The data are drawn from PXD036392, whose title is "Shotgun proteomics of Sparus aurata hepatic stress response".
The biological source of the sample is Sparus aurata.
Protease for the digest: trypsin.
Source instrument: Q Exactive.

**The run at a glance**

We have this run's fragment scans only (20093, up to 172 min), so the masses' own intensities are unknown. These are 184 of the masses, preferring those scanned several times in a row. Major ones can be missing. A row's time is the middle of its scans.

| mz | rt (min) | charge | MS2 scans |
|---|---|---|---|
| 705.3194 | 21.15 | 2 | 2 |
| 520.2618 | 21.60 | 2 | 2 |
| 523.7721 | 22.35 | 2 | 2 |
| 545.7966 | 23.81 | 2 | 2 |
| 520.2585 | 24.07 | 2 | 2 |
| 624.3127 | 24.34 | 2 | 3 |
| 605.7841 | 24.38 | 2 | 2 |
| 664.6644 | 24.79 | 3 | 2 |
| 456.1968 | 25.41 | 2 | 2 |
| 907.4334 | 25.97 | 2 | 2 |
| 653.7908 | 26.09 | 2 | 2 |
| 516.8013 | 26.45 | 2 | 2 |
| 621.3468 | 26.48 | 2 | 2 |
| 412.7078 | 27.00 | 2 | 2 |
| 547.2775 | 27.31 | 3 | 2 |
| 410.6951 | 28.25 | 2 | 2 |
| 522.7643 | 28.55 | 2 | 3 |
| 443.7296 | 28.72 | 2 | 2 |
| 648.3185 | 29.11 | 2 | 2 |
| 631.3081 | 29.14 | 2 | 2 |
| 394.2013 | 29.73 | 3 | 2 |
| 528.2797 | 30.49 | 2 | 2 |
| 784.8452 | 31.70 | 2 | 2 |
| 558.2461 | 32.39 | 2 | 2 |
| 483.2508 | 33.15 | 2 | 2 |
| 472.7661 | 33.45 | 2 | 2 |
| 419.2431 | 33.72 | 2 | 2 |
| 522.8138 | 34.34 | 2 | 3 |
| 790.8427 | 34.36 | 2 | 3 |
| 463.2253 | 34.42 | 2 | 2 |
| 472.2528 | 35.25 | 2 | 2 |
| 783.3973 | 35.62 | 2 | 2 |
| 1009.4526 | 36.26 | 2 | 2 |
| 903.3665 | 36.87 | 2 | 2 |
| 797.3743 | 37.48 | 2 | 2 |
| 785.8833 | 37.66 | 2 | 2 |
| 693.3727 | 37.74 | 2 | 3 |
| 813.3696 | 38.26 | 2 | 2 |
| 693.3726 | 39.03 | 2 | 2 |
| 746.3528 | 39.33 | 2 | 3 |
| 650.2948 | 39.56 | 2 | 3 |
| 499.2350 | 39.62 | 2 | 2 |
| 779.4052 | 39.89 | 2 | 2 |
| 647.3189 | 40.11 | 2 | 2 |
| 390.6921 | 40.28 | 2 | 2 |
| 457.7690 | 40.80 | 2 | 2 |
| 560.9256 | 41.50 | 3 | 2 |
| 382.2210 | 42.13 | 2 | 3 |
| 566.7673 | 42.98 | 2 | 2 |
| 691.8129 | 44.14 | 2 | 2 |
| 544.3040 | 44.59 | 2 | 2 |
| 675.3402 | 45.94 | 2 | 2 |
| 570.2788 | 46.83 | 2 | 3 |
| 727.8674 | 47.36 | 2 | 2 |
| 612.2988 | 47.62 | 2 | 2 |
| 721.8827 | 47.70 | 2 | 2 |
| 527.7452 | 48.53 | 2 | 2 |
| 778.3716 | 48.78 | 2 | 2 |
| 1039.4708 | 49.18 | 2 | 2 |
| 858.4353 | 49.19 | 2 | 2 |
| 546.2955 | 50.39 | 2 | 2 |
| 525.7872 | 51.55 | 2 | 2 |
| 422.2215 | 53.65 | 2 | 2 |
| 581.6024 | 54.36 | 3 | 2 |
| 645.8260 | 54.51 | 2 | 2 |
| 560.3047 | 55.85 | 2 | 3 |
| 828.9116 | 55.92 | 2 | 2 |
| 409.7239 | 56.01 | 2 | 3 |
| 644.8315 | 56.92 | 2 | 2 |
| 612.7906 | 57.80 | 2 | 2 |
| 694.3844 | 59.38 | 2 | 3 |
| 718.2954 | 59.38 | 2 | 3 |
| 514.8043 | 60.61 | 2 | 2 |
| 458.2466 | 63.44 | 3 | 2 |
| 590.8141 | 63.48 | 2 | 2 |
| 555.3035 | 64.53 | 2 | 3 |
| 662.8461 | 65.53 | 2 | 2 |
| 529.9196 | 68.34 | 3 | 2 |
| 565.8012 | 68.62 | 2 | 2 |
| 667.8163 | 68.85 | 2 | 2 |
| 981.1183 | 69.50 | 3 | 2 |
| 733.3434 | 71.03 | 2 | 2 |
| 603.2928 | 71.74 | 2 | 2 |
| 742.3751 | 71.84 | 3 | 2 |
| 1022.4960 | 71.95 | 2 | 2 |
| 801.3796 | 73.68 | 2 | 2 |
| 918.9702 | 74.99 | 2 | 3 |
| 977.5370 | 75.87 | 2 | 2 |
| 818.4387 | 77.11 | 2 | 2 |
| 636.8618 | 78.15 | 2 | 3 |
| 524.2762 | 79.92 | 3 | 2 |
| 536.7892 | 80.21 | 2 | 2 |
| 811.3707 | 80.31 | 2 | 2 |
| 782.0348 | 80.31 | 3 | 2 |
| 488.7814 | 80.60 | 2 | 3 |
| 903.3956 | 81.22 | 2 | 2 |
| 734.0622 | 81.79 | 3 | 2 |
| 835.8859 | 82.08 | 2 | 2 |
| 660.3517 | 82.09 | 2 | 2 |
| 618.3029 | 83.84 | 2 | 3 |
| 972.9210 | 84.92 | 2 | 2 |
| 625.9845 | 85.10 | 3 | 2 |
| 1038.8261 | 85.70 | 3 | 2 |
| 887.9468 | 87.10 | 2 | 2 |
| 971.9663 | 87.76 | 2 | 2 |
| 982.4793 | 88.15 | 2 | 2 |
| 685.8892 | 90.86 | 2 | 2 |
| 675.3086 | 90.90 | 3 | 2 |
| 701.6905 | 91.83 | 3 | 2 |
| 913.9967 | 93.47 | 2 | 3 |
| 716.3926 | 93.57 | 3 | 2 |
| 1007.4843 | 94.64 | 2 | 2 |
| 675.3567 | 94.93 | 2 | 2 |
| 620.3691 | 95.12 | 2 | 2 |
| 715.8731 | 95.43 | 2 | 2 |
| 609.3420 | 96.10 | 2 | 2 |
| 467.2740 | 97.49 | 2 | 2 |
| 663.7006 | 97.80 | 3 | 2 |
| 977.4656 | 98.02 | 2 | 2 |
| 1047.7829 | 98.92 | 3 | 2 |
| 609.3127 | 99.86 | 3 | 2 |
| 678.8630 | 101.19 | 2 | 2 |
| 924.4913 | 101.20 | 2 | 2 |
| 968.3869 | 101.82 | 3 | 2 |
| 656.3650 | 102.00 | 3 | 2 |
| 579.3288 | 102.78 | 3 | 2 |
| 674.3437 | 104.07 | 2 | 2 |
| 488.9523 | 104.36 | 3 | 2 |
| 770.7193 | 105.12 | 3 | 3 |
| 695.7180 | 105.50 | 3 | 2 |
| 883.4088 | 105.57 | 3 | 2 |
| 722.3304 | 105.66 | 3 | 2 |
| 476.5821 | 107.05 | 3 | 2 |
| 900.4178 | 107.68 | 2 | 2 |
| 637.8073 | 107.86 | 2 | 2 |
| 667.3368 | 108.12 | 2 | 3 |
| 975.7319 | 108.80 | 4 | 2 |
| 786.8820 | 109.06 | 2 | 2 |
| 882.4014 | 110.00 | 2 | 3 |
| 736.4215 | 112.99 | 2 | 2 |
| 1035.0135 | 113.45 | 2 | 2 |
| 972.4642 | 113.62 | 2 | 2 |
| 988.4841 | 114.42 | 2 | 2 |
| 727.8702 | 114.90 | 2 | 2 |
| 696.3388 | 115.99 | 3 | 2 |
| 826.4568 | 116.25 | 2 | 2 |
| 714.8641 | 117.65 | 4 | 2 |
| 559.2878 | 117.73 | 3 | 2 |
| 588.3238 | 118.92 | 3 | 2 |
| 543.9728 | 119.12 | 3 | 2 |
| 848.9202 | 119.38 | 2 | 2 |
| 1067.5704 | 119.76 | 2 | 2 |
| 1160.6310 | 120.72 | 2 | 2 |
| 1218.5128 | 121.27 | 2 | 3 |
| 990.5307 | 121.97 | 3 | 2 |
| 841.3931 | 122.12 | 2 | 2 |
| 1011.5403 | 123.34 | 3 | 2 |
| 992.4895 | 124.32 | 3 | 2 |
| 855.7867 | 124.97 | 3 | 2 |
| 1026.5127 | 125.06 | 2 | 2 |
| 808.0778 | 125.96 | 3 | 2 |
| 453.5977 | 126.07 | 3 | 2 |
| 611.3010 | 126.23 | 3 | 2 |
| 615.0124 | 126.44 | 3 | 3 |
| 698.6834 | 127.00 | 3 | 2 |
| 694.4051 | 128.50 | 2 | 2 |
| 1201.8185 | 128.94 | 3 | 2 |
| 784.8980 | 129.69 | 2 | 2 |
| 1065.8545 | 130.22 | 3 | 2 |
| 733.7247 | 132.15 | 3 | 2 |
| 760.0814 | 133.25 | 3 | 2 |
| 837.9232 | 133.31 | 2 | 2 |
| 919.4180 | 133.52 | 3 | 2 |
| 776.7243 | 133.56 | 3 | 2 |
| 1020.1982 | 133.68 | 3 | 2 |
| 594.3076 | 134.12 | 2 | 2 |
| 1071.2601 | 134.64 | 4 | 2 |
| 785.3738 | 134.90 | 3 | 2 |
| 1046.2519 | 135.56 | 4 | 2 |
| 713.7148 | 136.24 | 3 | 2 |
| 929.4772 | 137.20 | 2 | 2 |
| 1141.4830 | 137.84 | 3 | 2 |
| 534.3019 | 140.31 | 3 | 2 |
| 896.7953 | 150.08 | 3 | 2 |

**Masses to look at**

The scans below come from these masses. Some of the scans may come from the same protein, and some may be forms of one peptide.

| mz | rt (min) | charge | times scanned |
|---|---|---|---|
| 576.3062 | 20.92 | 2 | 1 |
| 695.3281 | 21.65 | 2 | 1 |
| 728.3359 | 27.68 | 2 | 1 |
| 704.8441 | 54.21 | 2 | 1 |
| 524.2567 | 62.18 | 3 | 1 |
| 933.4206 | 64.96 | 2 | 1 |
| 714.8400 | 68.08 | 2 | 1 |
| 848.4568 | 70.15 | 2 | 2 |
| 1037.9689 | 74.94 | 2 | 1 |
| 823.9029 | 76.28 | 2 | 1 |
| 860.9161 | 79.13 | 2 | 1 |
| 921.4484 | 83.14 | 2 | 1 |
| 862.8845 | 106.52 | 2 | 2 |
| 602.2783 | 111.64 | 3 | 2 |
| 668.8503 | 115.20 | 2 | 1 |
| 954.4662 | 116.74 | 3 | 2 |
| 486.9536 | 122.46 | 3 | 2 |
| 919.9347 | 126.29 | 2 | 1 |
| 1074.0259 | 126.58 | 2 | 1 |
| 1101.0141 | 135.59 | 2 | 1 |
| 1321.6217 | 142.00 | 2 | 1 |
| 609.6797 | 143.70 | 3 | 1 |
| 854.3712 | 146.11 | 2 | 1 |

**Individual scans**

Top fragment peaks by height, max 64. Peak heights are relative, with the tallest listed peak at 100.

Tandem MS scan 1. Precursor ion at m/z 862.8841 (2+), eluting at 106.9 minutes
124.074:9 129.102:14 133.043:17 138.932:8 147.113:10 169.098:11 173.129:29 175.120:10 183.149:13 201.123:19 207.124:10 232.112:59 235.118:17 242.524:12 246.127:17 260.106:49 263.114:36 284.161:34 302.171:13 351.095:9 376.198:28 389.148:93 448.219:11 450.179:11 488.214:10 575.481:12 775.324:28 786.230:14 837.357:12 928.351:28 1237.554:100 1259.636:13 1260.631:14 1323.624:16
Matched peaks:
m/z 175.120: y1
m/z 450.179: y3
m/z 928.351: y7
m/z 1237.554: y10
m/z 260.106: b2
m/z 389.148: b3
m/z 488.214: b4
m/z 133.043: a1
m/z 232.112: a2
Best candidate: C[Carbamidomethyl]VEVPIVSFEDC[Carbamidomethyl]DR
P(correct): 0.90

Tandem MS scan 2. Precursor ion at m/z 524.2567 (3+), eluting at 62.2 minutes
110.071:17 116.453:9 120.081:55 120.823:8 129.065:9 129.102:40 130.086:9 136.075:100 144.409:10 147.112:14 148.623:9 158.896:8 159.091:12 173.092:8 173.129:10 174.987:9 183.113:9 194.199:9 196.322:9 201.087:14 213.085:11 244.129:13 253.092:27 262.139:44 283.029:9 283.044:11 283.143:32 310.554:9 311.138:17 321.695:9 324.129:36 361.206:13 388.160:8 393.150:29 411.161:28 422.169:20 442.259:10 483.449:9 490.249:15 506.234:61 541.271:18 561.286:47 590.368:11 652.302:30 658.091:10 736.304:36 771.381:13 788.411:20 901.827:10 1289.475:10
Matched peaks:
m/z 147.112: y1
m/z 262.139: y2
m/z 361.206: y3
m/z 490.249: y4
m/z 561.286: y5
m/z 788.411: y7
m/z 253.092: b2
m/z 324.129: b3
m/z 411.161: b4
m/z 652.302: b6
m/z 129.102: y1-18
m/z 130.086: y1-17
m/z 244.129: y2-18
m/z 771.381: y7-17
m/z 393.150: b4-18
m/z 506.234: b5-18
m/z 173.092: internal-AE-28
m/z 201.087: internal-AE
m/z 110.071: immonium H
Best candidate: DHASIQMNIAEVDK
P(correct): 0.99

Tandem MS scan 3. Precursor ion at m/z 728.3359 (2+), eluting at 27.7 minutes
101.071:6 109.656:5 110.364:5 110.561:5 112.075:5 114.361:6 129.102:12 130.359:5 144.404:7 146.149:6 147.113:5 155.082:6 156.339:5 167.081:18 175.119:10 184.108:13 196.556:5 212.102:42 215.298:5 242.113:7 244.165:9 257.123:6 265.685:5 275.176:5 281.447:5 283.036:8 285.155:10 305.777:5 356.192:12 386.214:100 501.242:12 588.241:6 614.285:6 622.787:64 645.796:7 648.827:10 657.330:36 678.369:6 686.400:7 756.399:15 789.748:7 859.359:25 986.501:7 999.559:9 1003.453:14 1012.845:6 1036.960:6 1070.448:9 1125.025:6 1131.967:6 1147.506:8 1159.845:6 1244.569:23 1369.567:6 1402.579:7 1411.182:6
Matched peaks:
m/z 175.119: y1
m/z 386.214: y3
m/z 501.242: y4
m/z 657.330: y6
m/z 756.399: y7
m/z 1003.453: y9
m/z 1147.506: y11
m/z 1244.569: y12
m/z 622.787: y12(2+)
m/z 212.102: b2
m/z 1070.448: b11
m/z 184.108: a2
m/z 155.082: internal-PG
m/z 242.113: internal-PGS
m/z 588.241: internal-PGSSC[Carbamidomethyl]V
Best candidate: PNPGSSC[Carbamidomethyl]VGVDPNR
P(correct): 0.99

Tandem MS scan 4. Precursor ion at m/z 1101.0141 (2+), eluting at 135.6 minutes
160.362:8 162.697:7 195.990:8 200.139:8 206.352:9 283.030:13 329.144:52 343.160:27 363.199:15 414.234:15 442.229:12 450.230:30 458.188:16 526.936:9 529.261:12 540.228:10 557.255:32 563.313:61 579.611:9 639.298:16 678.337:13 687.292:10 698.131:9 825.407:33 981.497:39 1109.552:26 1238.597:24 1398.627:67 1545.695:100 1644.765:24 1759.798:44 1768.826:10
Matched peaks:
m/z 363.199: y3
m/z 450.230: y4
m/z 563.313: y5
m/z 678.337: y6
m/z 825.407: y7
m/z 981.497: y9
m/z 1109.552: y10
m/z 1238.597: y11
m/z 1398.627: y12
m/z 1545.695: y13
m/z 1644.765: y14
m/z 1759.798: y15
m/z 329.144: b3
m/z 442.229: b4
m/z 557.255: b5
m/z 540.228: b5-17
m/z 639.298: b6-17
m/z 414.234: a4
m/z 529.261: a5
m/z 343.160: internal-DNI
m/z 458.188: internal-DNID
Best candidate: VDNIDVFC[Carbamidomethyl]EQGVFDLSSTR
P(correct): 0.99

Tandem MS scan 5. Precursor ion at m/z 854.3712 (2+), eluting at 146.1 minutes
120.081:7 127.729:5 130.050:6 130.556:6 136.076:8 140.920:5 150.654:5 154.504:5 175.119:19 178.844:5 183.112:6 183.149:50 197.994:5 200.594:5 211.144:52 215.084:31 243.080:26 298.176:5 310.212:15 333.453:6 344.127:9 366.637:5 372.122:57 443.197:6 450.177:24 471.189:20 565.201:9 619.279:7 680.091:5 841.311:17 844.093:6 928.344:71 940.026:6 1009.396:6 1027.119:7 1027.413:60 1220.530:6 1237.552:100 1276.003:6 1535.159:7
Against scan 1, the neutral mass is about 17.03 Da lighter. The peaks in common include scan 1's y1, y3, y7 and y10. Moved by the same mass: scan 1's b2 to 243.080, b3 to 372.122, b4 to 471.189.
Matched peaks:
m/z 175.119: y1
m/z 450.177: y3
m/z 565.201: y4
m/z 841.311: y6
m/z 928.344: y7
m/z 1027.413: y8
m/z 1237.552: y10
m/z 619.279: y10(2+)
m/z 243.080: b2
m/z 372.122: b3
m/z 471.189: b4
m/z 1009.396: y8-18
m/z 1220.530: y10-17
m/z 215.084: a2
m/z 344.127: a3
m/z 443.197: a4
m/z 183.149: internal-PI-28
m/z 211.144: internal-PI
m/z 310.212: internal-VPI
m/z 120.081: immonium F
Best candidate: C[Pyro-carbamidomethyl]VEVPIVSFEDC[Carbamidomethyl]DR
P(correct): 0.75
Lower-ranked matches: another sequence or form (prob. 0.25)

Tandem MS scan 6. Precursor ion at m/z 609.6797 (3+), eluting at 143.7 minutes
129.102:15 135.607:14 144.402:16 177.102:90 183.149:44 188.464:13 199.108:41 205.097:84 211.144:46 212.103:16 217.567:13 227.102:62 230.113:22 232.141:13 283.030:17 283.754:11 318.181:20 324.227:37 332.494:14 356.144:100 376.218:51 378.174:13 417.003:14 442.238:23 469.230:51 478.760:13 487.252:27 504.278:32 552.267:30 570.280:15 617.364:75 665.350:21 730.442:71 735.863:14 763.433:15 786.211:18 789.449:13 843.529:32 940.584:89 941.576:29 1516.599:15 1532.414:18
Matched peaks:
m/z 376.218: y3
m/z 504.278: y4
m/z 617.364: y5
m/z 730.442: y6
m/z 843.529: y7
m/z 940.584: y8
m/z 205.097: b2
m/z 318.181: b3
m/z 129.102: y1-18
m/z 487.252: y4-17
m/z 177.102: a2
m/z 183.149: internal-LP-28
m/z 199.108: internal-TP
m/z 211.144: internal-LP
m/z 212.103: internal-QT-18
m/z 227.102: internal-PE
m/z 230.113: internal-QT
m/z 324.227: internal-PLI
m/z 356.144: internal-PEE
m/z 469.230: internal-LPEE
m/z 570.280: internal-PEELT
Best candidate: GFLPEELTPLILQTQK
P(correct): 0.99

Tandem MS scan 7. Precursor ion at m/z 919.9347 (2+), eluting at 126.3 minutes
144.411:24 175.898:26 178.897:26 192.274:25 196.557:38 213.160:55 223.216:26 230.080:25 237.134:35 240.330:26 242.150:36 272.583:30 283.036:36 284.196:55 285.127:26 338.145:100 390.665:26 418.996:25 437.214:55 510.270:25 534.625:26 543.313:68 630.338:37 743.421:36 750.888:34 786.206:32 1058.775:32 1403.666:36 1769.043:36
Matched peaks:
m/z 338.145: b3
m/z 437.214: b4
Best candidate: AEHVTAVDFMESFVEK
P(correct): 0.60
Lower-ranked matches: another sequence or form (prob. 0.40)

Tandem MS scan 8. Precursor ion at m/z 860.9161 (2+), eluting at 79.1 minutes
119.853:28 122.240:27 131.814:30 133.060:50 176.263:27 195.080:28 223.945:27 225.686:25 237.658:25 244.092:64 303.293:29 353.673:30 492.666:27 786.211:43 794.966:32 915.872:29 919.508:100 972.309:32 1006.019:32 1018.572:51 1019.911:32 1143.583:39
Matched peaks:
m/z 919.508: y9
m/z 1018.572: y10
m/z 244.092: b2
Best candidate: DQTDDQVTIDSALATK
P(correct): 0.60
Lower-ranked matches: another sequence or form (prob. 0.40)

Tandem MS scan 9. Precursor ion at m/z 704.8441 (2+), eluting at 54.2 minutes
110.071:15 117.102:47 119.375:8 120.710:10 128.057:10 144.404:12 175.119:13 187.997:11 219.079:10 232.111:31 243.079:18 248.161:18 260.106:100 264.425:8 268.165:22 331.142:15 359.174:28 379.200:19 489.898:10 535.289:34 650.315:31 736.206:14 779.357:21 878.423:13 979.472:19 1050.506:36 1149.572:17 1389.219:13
Matched peaks:
m/z 248.161: y2
m/z 379.200: y3
m/z 535.289: y5
m/z 650.315: y6
m/z 779.357: y7
m/z 878.423: y8
m/z 979.472: y9
m/z 1050.506: y10
m/z 1149.572: y11
m/z 260.106: b2
m/z 359.174: b3
m/z 232.111: a2
m/z 331.142: internal-C[Carbamidomethyl]VA
Best candidate: VC[Carbamidomethyl]VATVEN[Deamidated]GVMTK
P(correct): 0.99

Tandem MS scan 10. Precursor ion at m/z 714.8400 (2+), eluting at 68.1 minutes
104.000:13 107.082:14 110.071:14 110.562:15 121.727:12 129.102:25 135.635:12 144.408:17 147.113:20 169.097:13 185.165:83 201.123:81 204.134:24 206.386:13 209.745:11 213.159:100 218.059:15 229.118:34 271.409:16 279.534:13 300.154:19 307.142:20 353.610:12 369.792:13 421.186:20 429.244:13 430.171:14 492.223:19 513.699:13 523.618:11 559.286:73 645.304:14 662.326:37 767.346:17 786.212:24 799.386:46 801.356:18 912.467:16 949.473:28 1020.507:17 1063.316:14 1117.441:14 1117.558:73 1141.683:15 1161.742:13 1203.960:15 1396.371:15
Matched peaks:
m/z 147.113: y1
m/z 307.142: y2
m/z 421.186: y3
m/z 492.223: y4
m/z 662.326: y6
m/z 799.386: y7
m/z 912.467: y8
m/z 229.118: b2
m/z 300.154: b3
m/z 767.346: b7
m/z 129.102: y1-18
m/z 645.304: y6-17
m/z 201.123: a2
m/z 110.071: immonium H
Best candidate: DLAGC[Carbamidomethyl]IHGLANC[Carbamidomethyl]K
P(correct): 0.99

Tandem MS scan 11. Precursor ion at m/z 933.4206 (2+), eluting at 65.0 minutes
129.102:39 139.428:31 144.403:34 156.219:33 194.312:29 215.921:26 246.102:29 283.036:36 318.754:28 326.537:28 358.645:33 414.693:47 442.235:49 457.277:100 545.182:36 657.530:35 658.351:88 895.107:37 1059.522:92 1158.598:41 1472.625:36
Matched peaks:
m/z 457.277: y4
m/z 658.351: y6
m/z 1059.522: y9
m/z 1158.598: y10
m/z 545.182: b5
m/z 129.102: y1-18
Best candidate: EDNGEYVC[Carbamidomethyl]QLSNPVNK
P(correct): 0.90

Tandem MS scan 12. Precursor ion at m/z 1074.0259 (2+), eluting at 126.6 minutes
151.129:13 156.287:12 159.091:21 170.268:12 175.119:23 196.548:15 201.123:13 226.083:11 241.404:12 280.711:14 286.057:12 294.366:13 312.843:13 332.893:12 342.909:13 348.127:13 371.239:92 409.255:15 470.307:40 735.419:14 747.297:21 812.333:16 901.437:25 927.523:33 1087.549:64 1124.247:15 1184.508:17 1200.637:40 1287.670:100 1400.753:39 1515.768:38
Matched peaks:
m/z 175.119: y1
m/z 371.239: y3
m/z 470.307: y4
m/z 927.523: y8
m/z 1087.549: y9
m/z 1200.637: y10
m/z 1287.670: y11
m/z 1400.753: y12
m/z 1515.768: y13
m/z 201.123: b2
m/z 747.297: b7
Best candidate: ISGNEMDLSLC[Carbamidomethyl]NLTEVPVR
P(correct): 0.99

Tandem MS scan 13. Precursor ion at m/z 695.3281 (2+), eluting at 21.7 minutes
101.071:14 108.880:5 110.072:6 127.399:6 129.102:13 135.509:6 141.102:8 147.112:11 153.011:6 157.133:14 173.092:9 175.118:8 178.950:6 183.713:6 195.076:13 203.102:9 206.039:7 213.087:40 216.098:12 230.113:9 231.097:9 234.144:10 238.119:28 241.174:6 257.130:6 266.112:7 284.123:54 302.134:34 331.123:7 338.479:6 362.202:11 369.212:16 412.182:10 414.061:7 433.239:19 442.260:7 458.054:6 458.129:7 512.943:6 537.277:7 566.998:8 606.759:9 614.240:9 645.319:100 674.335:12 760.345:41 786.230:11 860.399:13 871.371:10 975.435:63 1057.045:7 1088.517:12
Matched peaks:
m/z 147.112: y1
m/z 234.144: y2
m/z 362.202: y3
m/z 433.239: y4
m/z 645.319: y6
m/z 760.345: y7
m/z 975.435: y9
m/z 1088.517: y10
m/z 231.097: b2
m/z 302.134: b3
m/z 129.102: y1-18
m/z 871.371: y8-17
m/z 213.087: b2-18
m/z 284.123: b3-18
m/z 203.102: a2
m/z 173.092: internal-TA
m/z 216.098: internal-SQ
m/z 331.123: internal-SQD
m/z 412.182: internal-PDAQ
m/z 101.071: immonium Q
Best candidate: ETAISQDPDAQSK
P(correct): 0.99

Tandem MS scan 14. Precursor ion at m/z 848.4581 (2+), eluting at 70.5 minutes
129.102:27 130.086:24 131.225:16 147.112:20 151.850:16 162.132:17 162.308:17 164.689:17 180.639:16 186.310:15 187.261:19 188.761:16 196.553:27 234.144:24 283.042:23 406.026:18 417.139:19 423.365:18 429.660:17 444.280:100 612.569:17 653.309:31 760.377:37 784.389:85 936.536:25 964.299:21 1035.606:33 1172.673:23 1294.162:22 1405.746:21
Matched peaks: no ion series assigned
Best candidate: unassigned

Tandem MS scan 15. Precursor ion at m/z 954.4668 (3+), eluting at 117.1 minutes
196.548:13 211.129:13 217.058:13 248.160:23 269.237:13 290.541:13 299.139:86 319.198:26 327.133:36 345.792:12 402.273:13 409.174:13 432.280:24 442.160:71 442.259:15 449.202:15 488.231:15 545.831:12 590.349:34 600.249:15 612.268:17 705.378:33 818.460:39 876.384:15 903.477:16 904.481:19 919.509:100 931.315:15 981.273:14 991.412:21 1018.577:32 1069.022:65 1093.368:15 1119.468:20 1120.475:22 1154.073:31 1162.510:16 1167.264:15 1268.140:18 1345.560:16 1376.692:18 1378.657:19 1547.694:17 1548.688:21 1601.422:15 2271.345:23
Matched peaks:
m/z 248.160: y2
m/z 319.198: y3
m/z 432.280: y4
m/z 590.349: y6
m/z 705.378: y7
m/z 818.460: y8
m/z 919.509: y9
m/z 1018.577: y10
m/z 1376.692: y13
m/z 1069.022: y19(2+)
m/z 1154.073: y21(2+)
m/z 1268.140: y23(2+)
m/z 327.133: b2
m/z 442.160: b3
m/z 612.268: b5
m/z 299.139: a2
m/z 449.202: internal-YDLG
Best candidate: YYDLGLPYRDQTDDQVTIDSALATK
P(correct): 0.99

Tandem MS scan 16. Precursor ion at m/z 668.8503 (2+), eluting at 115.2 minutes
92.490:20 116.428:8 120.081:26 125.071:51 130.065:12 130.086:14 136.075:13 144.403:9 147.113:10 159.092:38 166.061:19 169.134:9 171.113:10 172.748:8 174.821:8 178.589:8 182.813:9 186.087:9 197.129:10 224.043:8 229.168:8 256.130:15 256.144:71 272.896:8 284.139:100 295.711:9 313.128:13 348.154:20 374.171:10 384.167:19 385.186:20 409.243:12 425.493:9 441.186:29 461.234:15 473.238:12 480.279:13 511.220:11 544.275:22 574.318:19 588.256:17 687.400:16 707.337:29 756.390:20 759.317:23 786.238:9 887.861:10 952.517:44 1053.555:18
Matched peaks:
m/z 147.113: y1
m/z 409.243: y3
m/z 480.279: y4
m/z 756.390: y6
m/z 952.517: y8
m/z 1053.555: y9
m/z 284.139: b2
m/z 385.186: b3
m/z 130.086: y1-17
m/z 256.144: a2
m/z 169.134: internal-PV-28
m/z 197.129: internal-PV
m/z 348.154: internal-FEA
m/z 473.238: internal-PVFE
m/z 511.220: internal-FEAY
m/z 544.275: internal-PVFEA
m/z 707.337: internal-PVFEAY
m/z 120.081: immonium F
m/z 136.075: immonium Y
m/z 159.092: immonium W
Best candidate: PWTPVFEAYVK
P(correct): 0.99

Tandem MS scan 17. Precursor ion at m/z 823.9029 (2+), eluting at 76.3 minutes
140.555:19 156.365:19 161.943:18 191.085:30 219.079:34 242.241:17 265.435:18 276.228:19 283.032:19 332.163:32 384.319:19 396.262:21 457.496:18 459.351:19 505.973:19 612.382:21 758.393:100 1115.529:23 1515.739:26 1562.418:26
Matched peaks:
m/z 758.393: y7
m/z 1115.529: y10
m/z 219.079: b2
m/z 332.163: b3
m/z 191.085: a2
Best candidate: M[Oxidation]AISINQDPMGIQGR
P(correct): 0.90

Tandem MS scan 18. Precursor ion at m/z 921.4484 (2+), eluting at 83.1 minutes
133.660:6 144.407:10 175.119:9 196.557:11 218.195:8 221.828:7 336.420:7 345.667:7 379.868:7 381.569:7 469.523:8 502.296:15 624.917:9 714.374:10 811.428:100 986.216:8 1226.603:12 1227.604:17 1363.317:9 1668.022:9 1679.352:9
Matched peaks:
m/z 175.119: y1
m/z 502.296: y4
m/z 714.374: y6
m/z 811.428: y7
m/z 1226.603: y11
m/z 1227.604: y11+i
Best candidate: AATGDSLSVNDPPDVLDR
P(correct): 0.90

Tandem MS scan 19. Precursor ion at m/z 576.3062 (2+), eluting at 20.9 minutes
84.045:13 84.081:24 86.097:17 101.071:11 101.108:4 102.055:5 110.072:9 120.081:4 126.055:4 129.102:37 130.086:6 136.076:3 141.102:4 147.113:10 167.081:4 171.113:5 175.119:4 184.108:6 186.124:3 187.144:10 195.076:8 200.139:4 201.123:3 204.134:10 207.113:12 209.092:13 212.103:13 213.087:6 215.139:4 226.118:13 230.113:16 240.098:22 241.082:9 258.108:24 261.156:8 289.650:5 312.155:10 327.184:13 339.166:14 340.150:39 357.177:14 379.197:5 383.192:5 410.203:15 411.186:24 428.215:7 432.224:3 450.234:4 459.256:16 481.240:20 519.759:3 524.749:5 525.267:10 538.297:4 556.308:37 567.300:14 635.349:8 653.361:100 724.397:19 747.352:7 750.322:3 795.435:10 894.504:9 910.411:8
Matched peaks:
m/z 147.113: y1
m/z 204.134: y2
m/z 459.256: y5
m/z 556.308: y6
m/z 653.361: y7
m/z 327.184: y7(2+)
m/z 724.397: y8
m/z 795.435: y9
m/z 894.504: y10
m/z 258.108: b2
m/z 357.177: b3
m/z 428.215: b4
m/z 129.102: y1-18
m/z 130.086: y1-17
m/z 186.124: y2-18
m/z 538.297: y6-18
m/z 635.349: y7-18
m/z 240.098: b2-18
m/z 241.082: b2-17
m/z 339.166: b3-18
m/z 340.150: b3-17
m/z 410.203: b4-18
m/z 411.186: b4-17
m/z 481.240: b5-18
m/z 101.071: a1
m/z 230.113: a2
m/z 567.300: p-18(2+)
m/z 171.113: internal-VA
m/z 379.197: internal-PPPS
m/z 450.234: internal-PPPSA
m/z 84.045: immonium E-18
m/z 84.081: immonium K-17
m/z 101.108: immonium K
m/z 102.055: immonium E
Best candidate: QEVAAPPPSAGK
P(correct): 0.99

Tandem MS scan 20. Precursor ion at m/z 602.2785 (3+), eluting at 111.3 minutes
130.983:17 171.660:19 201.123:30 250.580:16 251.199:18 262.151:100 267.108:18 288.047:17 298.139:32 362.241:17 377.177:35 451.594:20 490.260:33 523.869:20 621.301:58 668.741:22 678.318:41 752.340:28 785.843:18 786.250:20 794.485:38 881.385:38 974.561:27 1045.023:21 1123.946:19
Matched peaks:
m/z 262.151: y2
m/z 377.177: y3
m/z 490.260: y4
m/z 621.301: y5
m/z 752.340: y6
m/z 881.385: y7
m/z 267.108: b2
m/z 678.318: b7-18
m/z 201.123: internal-SI
Best candidate: EHSIGATVEEMMLDSR
P(correct): 0.99

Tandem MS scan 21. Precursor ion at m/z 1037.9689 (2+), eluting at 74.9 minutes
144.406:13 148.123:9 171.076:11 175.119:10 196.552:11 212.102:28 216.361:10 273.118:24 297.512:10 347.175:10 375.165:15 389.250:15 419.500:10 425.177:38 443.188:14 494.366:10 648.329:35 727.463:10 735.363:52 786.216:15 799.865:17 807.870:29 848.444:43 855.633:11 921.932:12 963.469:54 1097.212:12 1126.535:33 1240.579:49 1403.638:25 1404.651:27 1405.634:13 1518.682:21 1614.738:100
Matched peaks: no ion series assigned
Best candidate: unassigned

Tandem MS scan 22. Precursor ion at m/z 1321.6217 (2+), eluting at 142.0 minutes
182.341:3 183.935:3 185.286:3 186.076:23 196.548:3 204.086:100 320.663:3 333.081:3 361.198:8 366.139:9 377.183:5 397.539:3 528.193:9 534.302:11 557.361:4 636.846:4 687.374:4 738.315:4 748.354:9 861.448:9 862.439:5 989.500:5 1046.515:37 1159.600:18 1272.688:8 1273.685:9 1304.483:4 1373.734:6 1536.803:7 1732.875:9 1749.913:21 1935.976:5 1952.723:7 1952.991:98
Matched peaks:
m/z 361.198: y2
m/z 748.354: y5
m/z 861.448: y6
m/z 989.500: y7
m/z 1046.515: y8
m/z 1159.600: y9
m/z 1272.688: y10
m/z 636.846: y10(2+)
m/z 1373.734: y11
m/z 687.374: y11(2+)
m/z 1536.803: y12
m/z 377.183: b3
m/z 186.076: ox HexNAc-H2O
m/z 204.086: ox HexNAc
m/z 366.139: ox HexHexNAc
m/z 528.193: ox Hex2HexNAc
m/z 1749.913: Y0
m/z 1952.991: Y1
m/z 1273.685: y10+i
Best candidate: VN[Glycan:HexNAc2Hex3]YTLLGQIC[Carbamidomethyl]NLWR
P(correct): 0.90

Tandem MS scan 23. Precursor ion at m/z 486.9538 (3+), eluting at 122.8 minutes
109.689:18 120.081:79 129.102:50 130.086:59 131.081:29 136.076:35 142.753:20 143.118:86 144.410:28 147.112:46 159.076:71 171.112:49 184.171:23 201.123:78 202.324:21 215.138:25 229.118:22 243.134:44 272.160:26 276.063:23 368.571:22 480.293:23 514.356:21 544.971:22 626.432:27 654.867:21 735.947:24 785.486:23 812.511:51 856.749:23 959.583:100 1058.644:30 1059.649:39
Matched peaks:
m/z 147.112: y1
m/z 626.432: y5
m/z 812.511: y6
m/z 959.583: y7
m/z 480.293: y7(2+)
m/z 1058.644: y8
m/z 159.076: b2
m/z 272.160: b3
m/z 129.102: y1-18
m/z 130.086: y1-17
m/z 131.081: a2
m/z 143.118: internal-GI-28
m/z 171.112: internal-GI
m/z 201.123: internal-EV-28
m/z 215.138: internal-IE-28
m/z 229.118: internal-EV
m/z 243.134: internal-IE
m/z 120.081: immonium F
m/z 1059.649: y8+i
Best candidate: TGIEVFWRPLLK
P(correct): 0.99

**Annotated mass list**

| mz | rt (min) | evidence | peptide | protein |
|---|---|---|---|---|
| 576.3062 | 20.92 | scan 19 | QEVAAPPPSAGK | LASP1 |
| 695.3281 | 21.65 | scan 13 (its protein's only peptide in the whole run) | ETAISQDPDAQSK | DDX24 (rests on one peptide) |
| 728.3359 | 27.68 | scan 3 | PNPGSSC[Carbamidomethyl]VGVDPNR | CPA1 |
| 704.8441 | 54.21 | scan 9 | VC[Carbamidomethyl]VATVEN[Deamidated]GVMTK | IDH2 |
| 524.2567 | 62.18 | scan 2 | DHASIQMNIAEVDK | RPS21 |
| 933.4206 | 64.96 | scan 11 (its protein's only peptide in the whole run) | EDNGEYVC[Carbamidomethyl]QLSNPVNK | Carcinoembryonic antigen-related cell adhesion molecule 20-like (A0A671TXM6) (rests on one peptide) |
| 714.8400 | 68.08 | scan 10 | DLAGC[Carbamidomethyl]IHGLANC[Carbamidomethyl]K | IDH2 |
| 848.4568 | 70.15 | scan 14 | not assigned | - |
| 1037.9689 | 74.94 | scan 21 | not assigned | - |
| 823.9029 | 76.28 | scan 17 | M[Oxidation]AISINQDPMGIQGR | NAGA |
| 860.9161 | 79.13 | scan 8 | DQTDDQVTIDSALATK (uncertain) | IDH2, if the peptide is right |
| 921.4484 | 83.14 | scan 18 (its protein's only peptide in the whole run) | AATGDSLSVNDPPDVLDR | ILF3 (rests on one peptide) |
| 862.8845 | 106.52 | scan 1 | C[Carbamidomethyl]VEVPIVSFEDC[Carbamidomethyl]DR | trypsin (A0A671WIX1) |
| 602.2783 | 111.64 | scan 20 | EHSIGATVEEMMLDSR | pmt |
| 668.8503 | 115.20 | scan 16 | PWTPVFEAYVK | pmt |
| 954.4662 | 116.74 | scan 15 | YYDLGLPYRDQTDDQVTIDSALATK | IDH2 |
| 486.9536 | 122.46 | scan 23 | TGIEVFWRPLLK | NAGA |
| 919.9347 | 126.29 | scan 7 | AEHVTAVDFMESFVEK (uncertain) | pmt, if the peptide is right |
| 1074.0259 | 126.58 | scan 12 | ISGNEMDLSLC[Carbamidomethyl]NLTEVPVR | lrrc59 |
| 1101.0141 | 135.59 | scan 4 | VDNIDVFC[Carbamidomethyl]EQGVFDLSSTR | AMDHD1 |
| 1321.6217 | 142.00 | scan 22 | VN[Glycan:HexNAc2Hex3]YTLLGQIC[Carbamidomethyl]NLWR | NAGA |
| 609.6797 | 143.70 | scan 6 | GFLPEELTPLILQTQK | ETFA |
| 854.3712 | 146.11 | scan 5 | C[Pyro-carbamidomethyl]VEVPIVSFEDC[Carbamidomethyl]DR (uncertain) | trypsin (A0A671WIX1), if the peptide is right |

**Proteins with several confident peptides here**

- Scans 9, 10 and 15: 3 peptides of isocitrate dehydrogenase (NADP(+)) (IDH2, A0A671WT70). These scans cover residues 172-196 and 492-517 of its 542 residues. Scan 8 may belong here too.
- Scans 16 and 20: 2 peptides of phosphoethanolamine N-methyltransferase (pmt, A0A671VYI3). These scans cover residues 14-29 and 393-403 of its 492 residues. Scan 7 may belong here too.
- Scans 17, 22 and 23: 3 peptides of Alpha-galactosidase (NAGA, A0A671WXG3). These scans cover residues 202-215, 303-317 and 324-335 of its 435 residues.